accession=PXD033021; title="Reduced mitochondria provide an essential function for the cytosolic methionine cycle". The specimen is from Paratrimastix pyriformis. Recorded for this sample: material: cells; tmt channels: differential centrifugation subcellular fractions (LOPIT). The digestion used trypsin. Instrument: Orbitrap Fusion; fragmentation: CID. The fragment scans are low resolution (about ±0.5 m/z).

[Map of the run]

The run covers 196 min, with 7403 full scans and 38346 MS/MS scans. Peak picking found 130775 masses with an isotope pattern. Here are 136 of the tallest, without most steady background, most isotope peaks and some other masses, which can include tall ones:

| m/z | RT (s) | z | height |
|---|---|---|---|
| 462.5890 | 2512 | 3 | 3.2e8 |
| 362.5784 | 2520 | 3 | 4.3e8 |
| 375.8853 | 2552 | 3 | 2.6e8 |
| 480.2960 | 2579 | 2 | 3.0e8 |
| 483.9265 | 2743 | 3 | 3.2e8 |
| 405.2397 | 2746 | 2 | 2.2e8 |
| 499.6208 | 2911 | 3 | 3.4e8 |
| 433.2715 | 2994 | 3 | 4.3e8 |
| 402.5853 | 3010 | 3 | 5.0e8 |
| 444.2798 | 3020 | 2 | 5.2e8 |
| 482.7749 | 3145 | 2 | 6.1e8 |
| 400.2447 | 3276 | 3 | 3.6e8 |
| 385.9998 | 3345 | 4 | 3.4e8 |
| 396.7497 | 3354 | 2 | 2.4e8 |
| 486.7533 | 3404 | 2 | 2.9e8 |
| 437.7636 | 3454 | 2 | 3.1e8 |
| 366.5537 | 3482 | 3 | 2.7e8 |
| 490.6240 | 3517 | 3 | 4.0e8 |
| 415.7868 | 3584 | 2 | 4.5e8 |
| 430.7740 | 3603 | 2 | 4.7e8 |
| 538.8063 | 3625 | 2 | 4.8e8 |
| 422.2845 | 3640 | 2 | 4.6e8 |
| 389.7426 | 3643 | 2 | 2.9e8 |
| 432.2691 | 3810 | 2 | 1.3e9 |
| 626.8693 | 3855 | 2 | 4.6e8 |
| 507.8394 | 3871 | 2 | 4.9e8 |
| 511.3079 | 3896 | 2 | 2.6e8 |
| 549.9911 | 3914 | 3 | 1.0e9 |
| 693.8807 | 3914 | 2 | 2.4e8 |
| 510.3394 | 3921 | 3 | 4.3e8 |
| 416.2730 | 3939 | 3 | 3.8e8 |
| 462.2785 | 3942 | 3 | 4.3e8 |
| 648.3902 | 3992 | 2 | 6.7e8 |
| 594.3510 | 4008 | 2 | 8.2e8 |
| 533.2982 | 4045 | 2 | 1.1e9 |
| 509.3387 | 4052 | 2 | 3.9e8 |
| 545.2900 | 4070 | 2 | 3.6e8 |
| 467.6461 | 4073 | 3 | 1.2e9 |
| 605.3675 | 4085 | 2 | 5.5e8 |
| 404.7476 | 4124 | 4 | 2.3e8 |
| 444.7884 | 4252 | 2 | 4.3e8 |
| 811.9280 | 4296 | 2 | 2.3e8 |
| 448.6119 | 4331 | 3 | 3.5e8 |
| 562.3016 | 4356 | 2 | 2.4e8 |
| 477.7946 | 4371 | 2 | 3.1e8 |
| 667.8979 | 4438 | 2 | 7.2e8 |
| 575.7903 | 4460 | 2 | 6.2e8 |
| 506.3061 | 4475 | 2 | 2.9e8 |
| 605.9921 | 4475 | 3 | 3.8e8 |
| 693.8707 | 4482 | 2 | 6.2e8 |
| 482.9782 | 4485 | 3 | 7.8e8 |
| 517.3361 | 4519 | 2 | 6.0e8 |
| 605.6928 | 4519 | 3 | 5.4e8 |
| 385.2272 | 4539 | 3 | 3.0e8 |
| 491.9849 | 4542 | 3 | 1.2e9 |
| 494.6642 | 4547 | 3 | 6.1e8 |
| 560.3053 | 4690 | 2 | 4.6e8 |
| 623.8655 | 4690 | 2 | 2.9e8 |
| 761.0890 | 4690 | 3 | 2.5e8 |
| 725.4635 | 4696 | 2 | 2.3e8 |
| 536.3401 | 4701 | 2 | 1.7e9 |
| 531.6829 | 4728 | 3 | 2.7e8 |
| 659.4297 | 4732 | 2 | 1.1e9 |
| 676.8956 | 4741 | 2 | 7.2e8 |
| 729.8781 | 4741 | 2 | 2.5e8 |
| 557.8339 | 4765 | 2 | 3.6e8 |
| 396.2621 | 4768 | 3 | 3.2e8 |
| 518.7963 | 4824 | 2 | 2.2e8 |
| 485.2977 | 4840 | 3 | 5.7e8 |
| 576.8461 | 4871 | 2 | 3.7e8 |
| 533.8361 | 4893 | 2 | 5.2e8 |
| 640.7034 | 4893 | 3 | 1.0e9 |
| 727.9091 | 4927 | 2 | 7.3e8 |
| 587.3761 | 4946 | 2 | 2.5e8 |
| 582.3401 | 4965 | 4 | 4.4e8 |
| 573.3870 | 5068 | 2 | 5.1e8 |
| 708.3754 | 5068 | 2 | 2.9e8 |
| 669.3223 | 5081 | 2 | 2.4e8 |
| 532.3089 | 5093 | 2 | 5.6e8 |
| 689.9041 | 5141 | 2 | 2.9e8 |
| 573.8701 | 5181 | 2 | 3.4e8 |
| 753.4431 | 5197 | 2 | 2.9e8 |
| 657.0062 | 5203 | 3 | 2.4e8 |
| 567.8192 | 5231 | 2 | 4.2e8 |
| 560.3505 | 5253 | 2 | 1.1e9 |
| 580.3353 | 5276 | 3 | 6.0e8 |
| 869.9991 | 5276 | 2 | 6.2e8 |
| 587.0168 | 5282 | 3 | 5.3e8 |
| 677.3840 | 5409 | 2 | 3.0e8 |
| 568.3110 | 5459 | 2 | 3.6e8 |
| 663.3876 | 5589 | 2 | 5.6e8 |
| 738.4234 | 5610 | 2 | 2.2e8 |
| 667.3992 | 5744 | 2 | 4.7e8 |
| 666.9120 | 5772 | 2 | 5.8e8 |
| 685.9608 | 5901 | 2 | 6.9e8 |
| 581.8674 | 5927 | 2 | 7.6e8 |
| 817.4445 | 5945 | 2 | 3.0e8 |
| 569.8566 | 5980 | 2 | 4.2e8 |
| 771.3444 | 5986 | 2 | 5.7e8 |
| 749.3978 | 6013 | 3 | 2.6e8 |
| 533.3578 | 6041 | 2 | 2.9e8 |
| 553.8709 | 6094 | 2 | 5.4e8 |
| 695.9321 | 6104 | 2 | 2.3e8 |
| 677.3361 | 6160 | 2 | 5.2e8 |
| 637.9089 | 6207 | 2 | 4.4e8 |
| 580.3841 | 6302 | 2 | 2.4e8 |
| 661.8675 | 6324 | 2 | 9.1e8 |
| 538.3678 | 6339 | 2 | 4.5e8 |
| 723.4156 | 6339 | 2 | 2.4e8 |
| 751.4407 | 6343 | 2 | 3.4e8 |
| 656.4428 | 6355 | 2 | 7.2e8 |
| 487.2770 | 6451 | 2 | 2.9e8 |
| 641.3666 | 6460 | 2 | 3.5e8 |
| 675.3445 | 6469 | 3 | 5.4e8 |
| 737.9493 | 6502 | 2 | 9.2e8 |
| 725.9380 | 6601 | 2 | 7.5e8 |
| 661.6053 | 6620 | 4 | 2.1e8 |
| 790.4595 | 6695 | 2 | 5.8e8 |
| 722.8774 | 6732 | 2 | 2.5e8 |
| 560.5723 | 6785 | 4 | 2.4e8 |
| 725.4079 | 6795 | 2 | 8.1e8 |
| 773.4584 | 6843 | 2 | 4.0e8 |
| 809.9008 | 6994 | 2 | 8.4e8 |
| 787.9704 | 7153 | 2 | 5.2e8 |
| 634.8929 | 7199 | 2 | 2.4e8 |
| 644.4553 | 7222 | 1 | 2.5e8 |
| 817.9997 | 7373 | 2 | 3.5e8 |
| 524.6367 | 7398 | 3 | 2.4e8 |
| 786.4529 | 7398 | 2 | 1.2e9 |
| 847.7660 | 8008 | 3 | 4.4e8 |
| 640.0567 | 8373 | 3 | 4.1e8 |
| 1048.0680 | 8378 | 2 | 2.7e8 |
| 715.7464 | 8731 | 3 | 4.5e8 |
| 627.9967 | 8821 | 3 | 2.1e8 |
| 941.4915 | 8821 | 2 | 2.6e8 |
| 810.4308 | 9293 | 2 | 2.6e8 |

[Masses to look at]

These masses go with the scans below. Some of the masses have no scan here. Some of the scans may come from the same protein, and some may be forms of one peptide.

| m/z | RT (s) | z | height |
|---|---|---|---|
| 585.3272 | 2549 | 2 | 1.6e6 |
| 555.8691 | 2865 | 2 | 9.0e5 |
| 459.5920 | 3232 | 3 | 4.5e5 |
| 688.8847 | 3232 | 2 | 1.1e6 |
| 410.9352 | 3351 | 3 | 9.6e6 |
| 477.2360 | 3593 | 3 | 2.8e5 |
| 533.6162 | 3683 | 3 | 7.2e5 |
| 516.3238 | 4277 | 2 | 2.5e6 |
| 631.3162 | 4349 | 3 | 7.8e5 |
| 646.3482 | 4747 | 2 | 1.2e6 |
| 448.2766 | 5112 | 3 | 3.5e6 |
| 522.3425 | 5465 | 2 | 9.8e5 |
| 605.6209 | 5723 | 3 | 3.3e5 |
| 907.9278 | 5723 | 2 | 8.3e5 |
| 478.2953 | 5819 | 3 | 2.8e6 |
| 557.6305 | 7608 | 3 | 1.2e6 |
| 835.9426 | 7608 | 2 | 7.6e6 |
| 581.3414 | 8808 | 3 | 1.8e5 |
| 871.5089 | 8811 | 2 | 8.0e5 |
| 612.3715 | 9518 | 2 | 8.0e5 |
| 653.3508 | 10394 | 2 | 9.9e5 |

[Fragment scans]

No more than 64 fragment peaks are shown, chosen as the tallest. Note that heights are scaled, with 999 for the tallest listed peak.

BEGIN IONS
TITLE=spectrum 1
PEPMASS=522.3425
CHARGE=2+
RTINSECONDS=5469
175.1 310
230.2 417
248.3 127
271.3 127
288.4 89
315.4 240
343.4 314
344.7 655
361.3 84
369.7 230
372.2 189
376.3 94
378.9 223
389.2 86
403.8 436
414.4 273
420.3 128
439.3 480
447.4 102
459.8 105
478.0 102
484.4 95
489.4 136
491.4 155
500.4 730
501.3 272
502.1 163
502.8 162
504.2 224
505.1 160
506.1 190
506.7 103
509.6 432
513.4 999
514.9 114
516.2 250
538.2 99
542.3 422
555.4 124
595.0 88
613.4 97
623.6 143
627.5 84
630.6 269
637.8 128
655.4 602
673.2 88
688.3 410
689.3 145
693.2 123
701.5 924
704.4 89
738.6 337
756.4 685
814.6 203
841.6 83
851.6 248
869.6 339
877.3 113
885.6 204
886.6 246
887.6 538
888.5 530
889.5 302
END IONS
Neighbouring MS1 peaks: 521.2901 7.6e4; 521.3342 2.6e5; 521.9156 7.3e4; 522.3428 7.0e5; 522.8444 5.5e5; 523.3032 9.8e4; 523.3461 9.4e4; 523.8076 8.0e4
Suggested sequence: (tmt)-LAQLTLR, confident
Peak annotations:
- y1, 175.1
- y2, 288.4
- a1, 315.4
- b1, 343.4
- y3-NH3, 372.2
- y3, 389.2
- b2, 414.4
- precursor-H2O++, 513.4
- b3, 542.3
- y5-NH3, 613.4
- y5, 630.6
- b4, 655.4
- y6, 701.5
- b5, 756.4
- b6-H2O, 851.6
- b6, 869.6

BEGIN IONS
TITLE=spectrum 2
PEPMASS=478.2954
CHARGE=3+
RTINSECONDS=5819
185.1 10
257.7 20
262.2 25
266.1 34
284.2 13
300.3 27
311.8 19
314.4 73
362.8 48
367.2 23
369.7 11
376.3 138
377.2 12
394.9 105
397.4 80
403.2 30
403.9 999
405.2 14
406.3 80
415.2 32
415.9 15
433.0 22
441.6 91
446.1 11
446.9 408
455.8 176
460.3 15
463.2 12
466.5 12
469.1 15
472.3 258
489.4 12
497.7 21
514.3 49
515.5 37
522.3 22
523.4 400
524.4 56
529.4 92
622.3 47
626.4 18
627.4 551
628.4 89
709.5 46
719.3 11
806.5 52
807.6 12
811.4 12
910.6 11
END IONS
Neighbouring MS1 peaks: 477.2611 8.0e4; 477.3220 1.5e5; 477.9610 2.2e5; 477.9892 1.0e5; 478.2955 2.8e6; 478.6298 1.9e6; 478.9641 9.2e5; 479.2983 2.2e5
Suggested sequence: (tmt)-HFLPSVFK(tmt), confident
Peak annotations:
- b2++, 257.7
- y2++, 262.2
- b3++, 314.4
- b4++, 362.8
- b1, 367.2
- y1, 376.3
- y1 isotope, 377.2
- y5-H2O++, 394.9
- b5-H2O++, 397.4
- y5++, 403.9
- b5++, 406.3
- b6-H2O++, 446.9
- b6++, 455.8
- precursor-H2O+++, 472.3
- b2, 514.3
- y2, 523.4
- y2 isotope, 524.4
- b7++, 529.4
- y3, 622.3
- b3, 627.4
- b3 isotope, 628.4
- y4, 709.5
- y5, 806.5
- y5 isotope, 807.6
- b6, 910.6

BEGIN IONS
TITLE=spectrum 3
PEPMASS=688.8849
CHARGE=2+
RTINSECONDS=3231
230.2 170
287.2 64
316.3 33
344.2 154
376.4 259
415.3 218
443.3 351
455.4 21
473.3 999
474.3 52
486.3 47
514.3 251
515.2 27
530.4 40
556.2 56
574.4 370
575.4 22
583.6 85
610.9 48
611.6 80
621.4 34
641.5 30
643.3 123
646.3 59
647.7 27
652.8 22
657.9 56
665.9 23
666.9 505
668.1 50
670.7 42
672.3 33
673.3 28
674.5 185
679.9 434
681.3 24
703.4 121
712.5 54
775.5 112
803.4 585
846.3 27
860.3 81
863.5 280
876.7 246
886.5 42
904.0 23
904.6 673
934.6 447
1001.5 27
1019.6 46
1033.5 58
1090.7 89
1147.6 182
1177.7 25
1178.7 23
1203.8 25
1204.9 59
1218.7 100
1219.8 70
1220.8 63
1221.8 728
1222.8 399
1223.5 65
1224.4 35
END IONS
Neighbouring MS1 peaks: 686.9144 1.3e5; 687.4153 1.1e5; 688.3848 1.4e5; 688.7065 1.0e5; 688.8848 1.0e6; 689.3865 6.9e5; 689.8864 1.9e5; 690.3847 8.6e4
Suggested sequence: (tmt)-GGVAC(cam)ETPK(tmt), confident
Peak annotations:
- b1, 287.2
- a2, 316.3
- b2, 344.2
- y1, 376.4
- a3, 415.3
- b3, 443.3
- y2-H2O, 455.4
- y2, 473.3
- y2 isotope, 474.3
- a4, 486.3
- b4, 514.3
- b4 isotope, 515.2
- y3, 574.4
- y3 isotope, 575.4
- a5, 646.3
- b5, 674.5
- precursor-H2O++, 679.9
- y4, 703.4
- b6, 803.4
- y5, 863.5
- b7-H2O, 886.5
- b7, 904.6
- y6, 934.6
- b8, 1001.5
- y7, 1033.5
- y8, 1090.7

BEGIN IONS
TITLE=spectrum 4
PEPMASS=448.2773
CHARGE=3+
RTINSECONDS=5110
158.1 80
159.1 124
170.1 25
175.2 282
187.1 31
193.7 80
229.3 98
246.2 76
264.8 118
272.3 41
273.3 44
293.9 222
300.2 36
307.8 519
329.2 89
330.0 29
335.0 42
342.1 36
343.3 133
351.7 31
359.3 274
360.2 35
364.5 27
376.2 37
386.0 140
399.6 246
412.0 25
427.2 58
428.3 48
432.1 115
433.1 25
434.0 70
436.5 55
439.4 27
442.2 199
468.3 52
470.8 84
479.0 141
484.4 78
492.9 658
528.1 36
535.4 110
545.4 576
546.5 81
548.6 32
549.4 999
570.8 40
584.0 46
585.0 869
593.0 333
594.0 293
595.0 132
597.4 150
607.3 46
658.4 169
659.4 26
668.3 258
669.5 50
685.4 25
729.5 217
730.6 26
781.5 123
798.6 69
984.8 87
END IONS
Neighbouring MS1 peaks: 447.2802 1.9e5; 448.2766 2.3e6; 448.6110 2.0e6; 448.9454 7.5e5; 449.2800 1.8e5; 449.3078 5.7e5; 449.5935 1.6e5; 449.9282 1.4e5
Suggested sequence: (tmt)-RVEALWLAR, confident
Peak annotations:
- y1-NH3, 158.1
- immonium W, 159.1
- y1, 175.2
- b1++, 193.7
- y2, 246.2
- y4++, 273.3
- b3++, 307.8
- y5++, 330.0
- b4++, 343.3
- y3, 359.3
- y3 isotope, 360.2
- b5++, 399.6
- b6++, 492.9
- y4, 545.4
- y4 isotope, 546.5
- b7++, 549.4
- b8++, 585.0
- b3-NH3, 597.4
- y5, 658.4
- y5 isotope, 659.4
- b4, 685.4
- y6, 729.5
- y6 isotope, 730.6
- b5, 798.6

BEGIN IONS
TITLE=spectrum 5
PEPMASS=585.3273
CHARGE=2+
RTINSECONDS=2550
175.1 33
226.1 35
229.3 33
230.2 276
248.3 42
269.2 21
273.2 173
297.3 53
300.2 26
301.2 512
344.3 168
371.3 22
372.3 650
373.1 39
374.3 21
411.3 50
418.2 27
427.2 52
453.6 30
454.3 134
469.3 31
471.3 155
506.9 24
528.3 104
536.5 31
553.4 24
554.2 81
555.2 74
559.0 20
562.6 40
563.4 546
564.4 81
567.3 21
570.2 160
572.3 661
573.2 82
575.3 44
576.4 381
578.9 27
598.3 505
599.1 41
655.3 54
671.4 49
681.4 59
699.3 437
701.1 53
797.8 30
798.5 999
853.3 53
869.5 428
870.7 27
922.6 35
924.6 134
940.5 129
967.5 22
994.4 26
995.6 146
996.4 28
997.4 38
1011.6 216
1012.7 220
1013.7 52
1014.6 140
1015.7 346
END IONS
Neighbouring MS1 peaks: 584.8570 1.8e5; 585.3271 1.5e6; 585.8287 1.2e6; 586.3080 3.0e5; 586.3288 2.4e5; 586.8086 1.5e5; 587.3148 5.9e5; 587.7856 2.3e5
Suggested sequence: (tmt)-AAPETPGAAR, confident
Peak annotations:
- y1, 175.1
- a1, 273.2
- y3-NH3, 300.2
- b1, 301.2
- a2, 344.3
- b2, 372.3
- y4, 374.3
- y5-NH3, 454.3
- b3, 469.3
- y5, 471.3
- a4, 570.2
- y6, 572.3
- y6 isotope, 573.2
- precursor-H2O++, 576.4
- b4, 598.3
- b4 isotope, 599.1
- a5, 671.4
- b5-H2O, 681.4
- b5, 699.3
- y8, 798.5
- b7, 853.3
- y9, 869.5
- y9 isotope, 870.7
- b8, 924.6
- b9, 995.6
- b9 isotope, 996.4

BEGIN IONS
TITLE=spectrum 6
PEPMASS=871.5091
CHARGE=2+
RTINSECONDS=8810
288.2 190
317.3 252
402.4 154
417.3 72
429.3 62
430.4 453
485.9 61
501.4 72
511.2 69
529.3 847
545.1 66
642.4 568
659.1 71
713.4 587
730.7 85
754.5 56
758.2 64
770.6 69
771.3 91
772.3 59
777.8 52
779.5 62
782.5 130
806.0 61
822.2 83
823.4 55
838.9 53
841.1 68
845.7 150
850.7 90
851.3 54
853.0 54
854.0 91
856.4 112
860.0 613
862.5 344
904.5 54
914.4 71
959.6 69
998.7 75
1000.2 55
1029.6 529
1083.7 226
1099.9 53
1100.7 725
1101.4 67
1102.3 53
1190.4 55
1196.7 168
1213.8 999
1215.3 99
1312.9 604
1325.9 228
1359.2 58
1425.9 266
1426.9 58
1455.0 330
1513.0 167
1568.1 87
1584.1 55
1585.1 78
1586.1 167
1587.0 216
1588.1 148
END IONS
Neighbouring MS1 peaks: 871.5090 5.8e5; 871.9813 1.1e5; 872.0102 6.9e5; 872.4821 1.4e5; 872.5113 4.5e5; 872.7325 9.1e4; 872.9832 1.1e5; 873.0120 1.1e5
Suggested sequence: (tmt)-SLVLAC(cam)PLLEELR, confident
Peak annotations:
- y2, 288.2
- b1, 317.3
- a2, 402.4
- y3, 417.3
- b2, 430.4
- a3, 501.4
- b3, 529.3
- b4, 642.4
- b5 or y12++, 713.4
- y6-H2O, 754.5
- a6, 845.7
- precursor-H2O++, 862.5
- y8, 1029.6
- b8, 1083.7
- y9, 1100.7
- b9, 1196.7
- y10, 1213.8
- y11, 1312.9
- b10, 1325.9
- y12, 1425.9
- b11, 1455.0
- b12, 1568.1

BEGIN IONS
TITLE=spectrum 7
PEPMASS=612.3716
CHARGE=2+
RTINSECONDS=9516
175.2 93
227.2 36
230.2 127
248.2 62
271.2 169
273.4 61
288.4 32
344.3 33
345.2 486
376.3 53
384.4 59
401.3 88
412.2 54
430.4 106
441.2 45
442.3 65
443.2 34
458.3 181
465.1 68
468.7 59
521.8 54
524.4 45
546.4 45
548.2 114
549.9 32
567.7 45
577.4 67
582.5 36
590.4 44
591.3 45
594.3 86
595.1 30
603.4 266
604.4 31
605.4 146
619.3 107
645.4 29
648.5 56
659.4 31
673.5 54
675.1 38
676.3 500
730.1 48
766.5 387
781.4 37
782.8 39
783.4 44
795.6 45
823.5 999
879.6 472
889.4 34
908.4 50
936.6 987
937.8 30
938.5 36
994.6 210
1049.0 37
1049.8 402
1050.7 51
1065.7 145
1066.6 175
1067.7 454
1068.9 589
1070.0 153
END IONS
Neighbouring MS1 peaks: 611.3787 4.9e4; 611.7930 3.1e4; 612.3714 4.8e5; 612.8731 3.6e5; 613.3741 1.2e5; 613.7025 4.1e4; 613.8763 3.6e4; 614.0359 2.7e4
Suggested sequence: (tmt)-DLFAFLLR, confident
Peak annotations:
- y1, 175.2
- y2-NH3, 271.2
- b1, 345.2
- y3, 401.3
- a2, 430.4
- b2, 458.3
- y4, 548.2
- a3, 577.4
- precursor-H2O++, 603.4
- b3, 605.4
- y5, 619.3
- b4, 676.3
- y6, 766.5
- b5, 823.5
- y7, 879.6
- b6, 936.6
- b6 isotope, 937.8
- b7, 1049.8
- b7 isotope, 1050.7

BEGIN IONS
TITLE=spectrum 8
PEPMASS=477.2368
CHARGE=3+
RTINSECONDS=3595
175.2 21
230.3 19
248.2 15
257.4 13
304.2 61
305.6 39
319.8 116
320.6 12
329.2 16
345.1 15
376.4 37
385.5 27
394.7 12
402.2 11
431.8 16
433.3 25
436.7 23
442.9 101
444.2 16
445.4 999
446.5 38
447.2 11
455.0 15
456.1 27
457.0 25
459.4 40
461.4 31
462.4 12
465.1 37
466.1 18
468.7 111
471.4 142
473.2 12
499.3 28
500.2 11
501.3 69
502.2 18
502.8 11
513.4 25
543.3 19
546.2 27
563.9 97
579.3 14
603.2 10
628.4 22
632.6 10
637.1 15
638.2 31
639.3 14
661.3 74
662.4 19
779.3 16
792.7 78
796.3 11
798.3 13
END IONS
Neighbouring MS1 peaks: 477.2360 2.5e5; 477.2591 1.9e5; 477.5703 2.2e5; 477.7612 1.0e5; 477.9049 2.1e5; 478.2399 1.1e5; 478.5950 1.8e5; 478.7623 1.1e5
Suggested sequence: (tmt)-DGVHMDIEER, confident
Peak annotations:
- y1, 175.2
- y2, 304.2
- b4++, 319.8
- b5-H2O++, 376.4
- y3, 433.3
- b6++, 442.9
- y7++, 465.1
- precursor-H2O+++, 471.4
- b7++, 499.3
- b3, 501.3
- b3 isotope, 502.2
- y4, 546.2
- b8++, 563.9
- b9++, 628.4
- y5, 661.3
- y5 isotope, 662.4

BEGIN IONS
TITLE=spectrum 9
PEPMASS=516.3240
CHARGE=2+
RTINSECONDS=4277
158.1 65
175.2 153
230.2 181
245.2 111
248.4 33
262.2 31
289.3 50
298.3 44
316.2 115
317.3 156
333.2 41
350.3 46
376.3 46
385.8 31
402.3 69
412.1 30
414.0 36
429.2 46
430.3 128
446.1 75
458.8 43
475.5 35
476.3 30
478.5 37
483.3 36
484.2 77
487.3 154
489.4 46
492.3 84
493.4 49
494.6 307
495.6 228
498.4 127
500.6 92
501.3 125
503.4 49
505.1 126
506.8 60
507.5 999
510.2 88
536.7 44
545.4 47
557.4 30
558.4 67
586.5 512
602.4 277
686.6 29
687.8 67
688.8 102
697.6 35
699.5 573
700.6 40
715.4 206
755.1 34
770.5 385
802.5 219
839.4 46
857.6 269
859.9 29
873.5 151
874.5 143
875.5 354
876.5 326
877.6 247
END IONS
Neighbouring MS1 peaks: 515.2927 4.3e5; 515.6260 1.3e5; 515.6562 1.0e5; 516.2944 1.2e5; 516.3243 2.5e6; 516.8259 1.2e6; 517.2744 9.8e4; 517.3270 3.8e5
Suggested sequence: (tmt)-SLGVIASR, confident
Peak annotations:
- y1-NH3, 158.1
- y1, 175.2
- y2-NH3, 245.2
- y2, 262.2
- a1, 289.3
- y3-NH3, 316.2
- b1, 317.3
- y3, 333.2
- a2, 402.3
- b2, 430.3
- b3, 487.3
- precursor-H2O++, 507.5
- y5, 545.4
- b4, 586.5
- y6, 602.4
- b5, 699.5
- b5 isotope, 700.6
- y7, 715.4
- b6, 770.5
- b7, 857.6

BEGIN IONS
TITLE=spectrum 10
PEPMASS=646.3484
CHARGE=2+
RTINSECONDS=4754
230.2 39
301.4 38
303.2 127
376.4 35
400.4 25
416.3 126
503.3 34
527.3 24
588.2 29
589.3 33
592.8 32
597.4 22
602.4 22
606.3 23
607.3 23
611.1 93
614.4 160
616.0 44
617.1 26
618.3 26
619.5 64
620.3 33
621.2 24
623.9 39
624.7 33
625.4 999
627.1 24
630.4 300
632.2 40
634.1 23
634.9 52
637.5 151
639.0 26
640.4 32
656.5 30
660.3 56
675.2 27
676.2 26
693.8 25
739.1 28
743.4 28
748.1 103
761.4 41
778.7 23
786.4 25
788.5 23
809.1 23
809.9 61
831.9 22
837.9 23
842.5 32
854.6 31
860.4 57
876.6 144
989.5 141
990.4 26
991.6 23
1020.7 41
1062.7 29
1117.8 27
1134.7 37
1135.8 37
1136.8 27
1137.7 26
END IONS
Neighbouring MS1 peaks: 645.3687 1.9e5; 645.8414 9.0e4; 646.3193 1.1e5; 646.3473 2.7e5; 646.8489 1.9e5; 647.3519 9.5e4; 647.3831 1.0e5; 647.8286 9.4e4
Suggested sequence: (tmt)-ADMLTVEQR, probable
Peak annotations:
- b1, 301.4
- y2, 303.2
- b2, 416.3
- y5-H2O, 614.4
- precursor-H2O++, 637.5
- b4, 660.3
- b5-H2O, 743.4
- b5, 761.4
- b6-H2O, 842.5
- b6, 860.4
- y7, 876.6
- b7, 989.5
- b7 isotope, 990.4
- b8, 1117.8

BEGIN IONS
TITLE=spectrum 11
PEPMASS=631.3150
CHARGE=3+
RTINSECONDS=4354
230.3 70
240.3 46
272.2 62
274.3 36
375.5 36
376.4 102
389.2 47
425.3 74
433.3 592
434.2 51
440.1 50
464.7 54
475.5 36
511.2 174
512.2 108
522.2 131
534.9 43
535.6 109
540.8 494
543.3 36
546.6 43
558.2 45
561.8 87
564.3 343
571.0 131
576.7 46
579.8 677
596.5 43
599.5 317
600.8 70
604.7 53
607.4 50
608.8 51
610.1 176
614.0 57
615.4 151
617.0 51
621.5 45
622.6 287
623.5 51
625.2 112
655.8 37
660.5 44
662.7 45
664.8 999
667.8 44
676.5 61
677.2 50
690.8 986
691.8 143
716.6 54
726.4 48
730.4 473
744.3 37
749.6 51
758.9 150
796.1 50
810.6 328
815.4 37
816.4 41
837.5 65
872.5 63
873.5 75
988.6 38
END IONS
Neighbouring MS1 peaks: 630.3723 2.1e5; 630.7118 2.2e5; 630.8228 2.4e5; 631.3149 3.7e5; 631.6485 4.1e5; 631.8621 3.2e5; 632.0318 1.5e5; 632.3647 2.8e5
Suggested sequence: (tmt)-HSVEMDDDVAMGK(tmt), confident
Peak annotations:
- y1, 376.4
- y6++, 425.3
- y2, 433.3
- y2 isotope, 434.2
- b6++, 464.7
- b7++, 522.2
- y3, 564.3
- b8-H2O++, 571.0
- b8++, 579.8
- b10++, 664.8
- b11++, 730.4
- b12++, 758.9

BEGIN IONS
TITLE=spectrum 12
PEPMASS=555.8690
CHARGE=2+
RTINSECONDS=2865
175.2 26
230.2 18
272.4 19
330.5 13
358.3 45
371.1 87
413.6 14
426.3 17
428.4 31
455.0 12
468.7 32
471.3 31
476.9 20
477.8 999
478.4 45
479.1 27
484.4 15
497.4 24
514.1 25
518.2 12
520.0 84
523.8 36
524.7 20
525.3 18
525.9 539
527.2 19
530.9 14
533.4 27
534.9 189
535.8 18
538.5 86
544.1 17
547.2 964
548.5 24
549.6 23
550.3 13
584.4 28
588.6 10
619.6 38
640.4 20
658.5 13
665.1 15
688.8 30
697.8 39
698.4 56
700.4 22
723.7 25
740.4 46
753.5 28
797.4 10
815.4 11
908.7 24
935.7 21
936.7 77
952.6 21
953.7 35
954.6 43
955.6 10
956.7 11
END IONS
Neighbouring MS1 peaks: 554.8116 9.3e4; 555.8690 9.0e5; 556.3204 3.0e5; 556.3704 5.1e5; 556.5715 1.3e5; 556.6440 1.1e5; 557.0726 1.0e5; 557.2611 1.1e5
Suggested sequence: (tmt)-QIIRPVR, likely
Peak annotations:
- y1, 175.2
- b1, 358.3
- y3, 371.1
- b2, 471.3
- precursor-H2O++, 547.2
- b3, 584.4
- y5, 640.4
- b4, 740.4
- y6, 753.5
- a6, 908.7
- b6, 936.7

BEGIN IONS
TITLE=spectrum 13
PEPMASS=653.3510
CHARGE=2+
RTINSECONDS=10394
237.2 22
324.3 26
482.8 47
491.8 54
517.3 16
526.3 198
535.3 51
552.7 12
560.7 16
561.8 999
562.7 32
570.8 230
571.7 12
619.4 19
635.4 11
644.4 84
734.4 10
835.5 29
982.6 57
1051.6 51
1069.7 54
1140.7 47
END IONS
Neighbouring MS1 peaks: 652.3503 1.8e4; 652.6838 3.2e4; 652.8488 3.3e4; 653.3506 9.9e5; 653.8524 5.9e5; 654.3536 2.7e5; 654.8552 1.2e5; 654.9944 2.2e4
Suggested sequence: (tmt)-LLYDTFSAF, probable
Peak annotations:
- y2, 237.2
- y3, 324.3
- b3, 619.4
- precursor-H2O++, 644.4
- b5, 835.5
- b6, 982.6
- b7-H2O, 1051.6
- b7, 1069.7
- b8, 1140.7

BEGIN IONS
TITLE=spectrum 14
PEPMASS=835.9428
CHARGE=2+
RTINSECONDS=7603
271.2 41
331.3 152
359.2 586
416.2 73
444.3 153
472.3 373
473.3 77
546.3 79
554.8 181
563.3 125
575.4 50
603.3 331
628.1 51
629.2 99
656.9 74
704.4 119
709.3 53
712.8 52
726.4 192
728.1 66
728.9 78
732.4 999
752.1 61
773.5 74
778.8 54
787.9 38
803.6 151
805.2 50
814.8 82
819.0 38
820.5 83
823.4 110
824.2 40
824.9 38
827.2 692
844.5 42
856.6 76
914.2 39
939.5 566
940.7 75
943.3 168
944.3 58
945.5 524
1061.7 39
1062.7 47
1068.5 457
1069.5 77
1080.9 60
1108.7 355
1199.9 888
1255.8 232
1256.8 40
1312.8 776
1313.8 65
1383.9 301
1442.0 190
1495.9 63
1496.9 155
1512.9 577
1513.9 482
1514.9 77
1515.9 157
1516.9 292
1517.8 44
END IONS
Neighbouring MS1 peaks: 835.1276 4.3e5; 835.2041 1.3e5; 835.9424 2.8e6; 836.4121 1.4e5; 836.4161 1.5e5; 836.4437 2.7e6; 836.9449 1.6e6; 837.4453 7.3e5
Suggested sequence: (tmt)-EIMEVNYFGALR, confident
Peak annotations:
- y2-NH3, 271.2
- a1, 331.3
- y3 or b1, 359.2
- y4, 416.2
- a2, 444.3
- b2, 472.3
- b2 isotope, 473.3
- y5-NH3, 546.3
- y5, 563.3
- a3, 575.4
- b3, 603.3
- y11++, 656.9
- a4, 704.4
- y6-NH3, 709.3
- y6, 726.4
- b4, 732.4
- a5, 803.6
- y7-NH3, 823.4
- precursor-H2O++, 827.2
- y8, 939.5
- b6, 945.5
- y9, 1068.5
- y9 isotope, 1069.5
- b7, 1108.7
- y10, 1199.9
- b8, 1255.8
- b8 isotope, 1256.8
- y11, 1312.8
- y11 isotope, 1313.8
- b10, 1383.9
- b11, 1496.9

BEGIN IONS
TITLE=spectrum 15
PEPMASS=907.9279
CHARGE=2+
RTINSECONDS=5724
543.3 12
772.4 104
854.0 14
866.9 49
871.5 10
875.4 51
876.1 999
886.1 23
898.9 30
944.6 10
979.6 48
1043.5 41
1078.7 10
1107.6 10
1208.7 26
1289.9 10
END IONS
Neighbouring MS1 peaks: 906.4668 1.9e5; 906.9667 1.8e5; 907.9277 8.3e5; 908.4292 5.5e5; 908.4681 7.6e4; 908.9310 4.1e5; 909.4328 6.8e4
Suggested sequence: (tmt)-TM(ox)ETYGDVFSTYR, probable
Peak annotations:
- y6, 772.4
- b5, 871.5
- precursor-H2O++, 898.9
- b7, 1043.5
- y10, 1208.7

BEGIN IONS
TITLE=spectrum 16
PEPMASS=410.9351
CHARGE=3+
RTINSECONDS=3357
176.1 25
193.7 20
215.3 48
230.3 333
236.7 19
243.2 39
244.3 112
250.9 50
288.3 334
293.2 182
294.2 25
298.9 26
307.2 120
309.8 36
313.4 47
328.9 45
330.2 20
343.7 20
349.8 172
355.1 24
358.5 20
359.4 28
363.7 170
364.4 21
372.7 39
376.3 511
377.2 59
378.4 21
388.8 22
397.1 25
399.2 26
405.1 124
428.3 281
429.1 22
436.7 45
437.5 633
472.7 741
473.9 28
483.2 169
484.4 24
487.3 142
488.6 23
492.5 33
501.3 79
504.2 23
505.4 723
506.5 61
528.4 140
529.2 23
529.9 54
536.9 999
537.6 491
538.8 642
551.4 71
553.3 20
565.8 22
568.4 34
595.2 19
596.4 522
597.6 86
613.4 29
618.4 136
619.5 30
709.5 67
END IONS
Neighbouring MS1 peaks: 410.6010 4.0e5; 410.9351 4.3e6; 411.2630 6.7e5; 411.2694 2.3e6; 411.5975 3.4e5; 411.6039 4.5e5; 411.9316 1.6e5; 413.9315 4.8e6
Suggested sequence: (tmt)-RGGLLEK(tmt), probable
Peak annotations:
- b4++, 307.2
- b5++, 363.7
- y1, 376.3
- y1 isotope, 377.2
- precursor-H2O+++, 405.1
- b6++, 428.3
- b3-NH3, 483.2
- b3-NH3 isotope, 484.4
- y2-H2O, 487.3
- y2, 505.4
- y2 isotope, 506.5
- b4, 613.4
- y3, 618.4
- y3 isotope, 619.5

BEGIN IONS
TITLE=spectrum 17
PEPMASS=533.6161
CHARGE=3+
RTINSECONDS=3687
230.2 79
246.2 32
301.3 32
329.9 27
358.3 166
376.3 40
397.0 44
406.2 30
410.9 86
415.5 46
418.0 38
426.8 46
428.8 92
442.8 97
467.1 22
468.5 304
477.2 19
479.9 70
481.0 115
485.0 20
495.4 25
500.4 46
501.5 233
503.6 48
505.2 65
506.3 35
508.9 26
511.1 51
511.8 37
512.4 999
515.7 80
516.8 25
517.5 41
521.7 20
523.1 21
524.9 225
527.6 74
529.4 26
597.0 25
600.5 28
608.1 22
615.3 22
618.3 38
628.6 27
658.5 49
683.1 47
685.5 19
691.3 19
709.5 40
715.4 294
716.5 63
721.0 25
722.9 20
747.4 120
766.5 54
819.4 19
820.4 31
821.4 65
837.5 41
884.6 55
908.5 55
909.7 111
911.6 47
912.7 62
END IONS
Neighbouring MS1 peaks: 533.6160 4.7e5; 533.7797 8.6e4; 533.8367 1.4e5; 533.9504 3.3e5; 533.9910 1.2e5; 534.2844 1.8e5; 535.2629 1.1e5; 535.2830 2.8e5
Suggested sequence: (tmt)-IGEAM(ox)HPLVC(cam)AR, confident
Peak annotations:
- y2, 246.2
- y6++, 358.3
- y3, 406.2
- y7++, 426.8
- b6++, 442.8
- y8++, 500.4
- a3, 501.5
- y4, 505.2
- b3, 529.4
- y5, 618.3
- y6, 715.4
- y6 isotope, 716.5
- b5, 747.4
- b6, 884.6

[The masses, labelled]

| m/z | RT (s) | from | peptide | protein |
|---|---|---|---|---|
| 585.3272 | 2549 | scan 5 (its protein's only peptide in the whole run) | (tmt)-AAPETPGAAR | Chromo domain-containing protein (A0ABQ8UIE8) (rests on one peptide) |
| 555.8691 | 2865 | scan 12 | (tmt)-QIIRPVR (uncertain) | Uncharacterized protein (A0ABQ8UDQ1), if the peptide is right |
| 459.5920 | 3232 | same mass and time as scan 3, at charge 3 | (tmt)-GGVAC(cam)ETPK(tmt) | Splicing factor 3B subunit 1 (A0ABQ8UF48) |
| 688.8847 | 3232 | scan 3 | (tmt)-GGVAC(cam)ETPK(tmt) | Splicing factor 3B subunit 1 (A0ABQ8UF48) |
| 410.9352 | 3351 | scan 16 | (tmt)-RGGLLEK(tmt) | Short chain dehydrogenase (A0ABQ8UN79) |
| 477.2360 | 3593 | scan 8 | (tmt)-DGVHMDIEER | GTPase LSG1-2 (A0ABQ8UIU6) |
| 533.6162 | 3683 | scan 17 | (tmt)-IGEAM(ox)HPLVC(cam)AR | Short chain dehydrogenase (A0ABQ8UN79) |
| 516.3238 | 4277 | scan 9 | (tmt)-SLGVIASR | GTPase LSG1-2 (A0ABQ8UIU6) |
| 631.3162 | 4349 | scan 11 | (tmt)-HSVEMDDDVAMGK(tmt) | GTPase LSG1-2 (A0ABQ8UIU6) |
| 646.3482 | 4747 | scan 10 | (tmt)-ADMLTVEQR | GTPase LSG1-2 (A0ABQ8UIU6) |
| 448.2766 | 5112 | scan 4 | (tmt)-RVEALWLAR | Short chain dehydrogenase (A0ABQ8UN79) |
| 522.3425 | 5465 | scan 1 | (tmt)-LAQLTLR | Uncharacterized protein (A0ABQ8UC36) |
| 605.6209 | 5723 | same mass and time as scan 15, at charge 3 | (tmt)-TM(ox)ETYGDVFSTYR | Uncharacterized protein (A0ABQ8UDQ1) |
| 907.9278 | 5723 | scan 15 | (tmt)-TM(ox)ETYGDVFSTYR | Uncharacterized protein (A0ABQ8UDQ1) |
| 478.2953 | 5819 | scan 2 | (tmt)-HFLPSVFK(tmt) | Short chain dehydrogenase (A0ABQ8UN79) |
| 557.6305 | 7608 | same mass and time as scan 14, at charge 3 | (tmt)-EIMEVNYFGALR | Short chain dehydrogenase (A0ABQ8UN79) |
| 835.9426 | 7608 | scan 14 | (tmt)-EIMEVNYFGALR | Short chain dehydrogenase (A0ABQ8UN79) |
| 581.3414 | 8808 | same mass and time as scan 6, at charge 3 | (tmt)-SLVLAC(cam)PLLEELR | Uncharacterized protein (A0ABQ8UC36) |
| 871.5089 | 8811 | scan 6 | (tmt)-SLVLAC(cam)PLLEELR | Uncharacterized protein (A0ABQ8UC36) |
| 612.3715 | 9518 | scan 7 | (tmt)-DLFAFLLR | GTPase LSG1-2 (A0ABQ8UIU6) |
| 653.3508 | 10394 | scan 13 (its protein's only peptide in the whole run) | (tmt)-LLYDTFSAF | Splicing factor 3B subunit 4 (A0ABQ8UNE3) (rests on one peptide) |

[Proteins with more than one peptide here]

- Scans 1 and 6: 2 peptides of Uncharacterized protein (PAPYR_10234, A0ABQ8UC36). These scans cover residues 234-240 and 686-698 of its 746 residues.
- Scans 2, 4, 14, 16 and 17: 5 peptides of Short chain dehydrogenase (PAPYR_3278, A0ABQ8UN79). These scans cover residues 75-81, 153-164, 244-255, 282-289 and 304-312 of its 317 residues.
- Scans 7, 8, 9, 10 and 11: 5 peptides of GTPase LSG1-2 (PAPYR_4945, A0ABQ8UIU6). These scans cover residues 27-39, 267-275, 376-383, 529-536 and 742-751 of its 786 residues.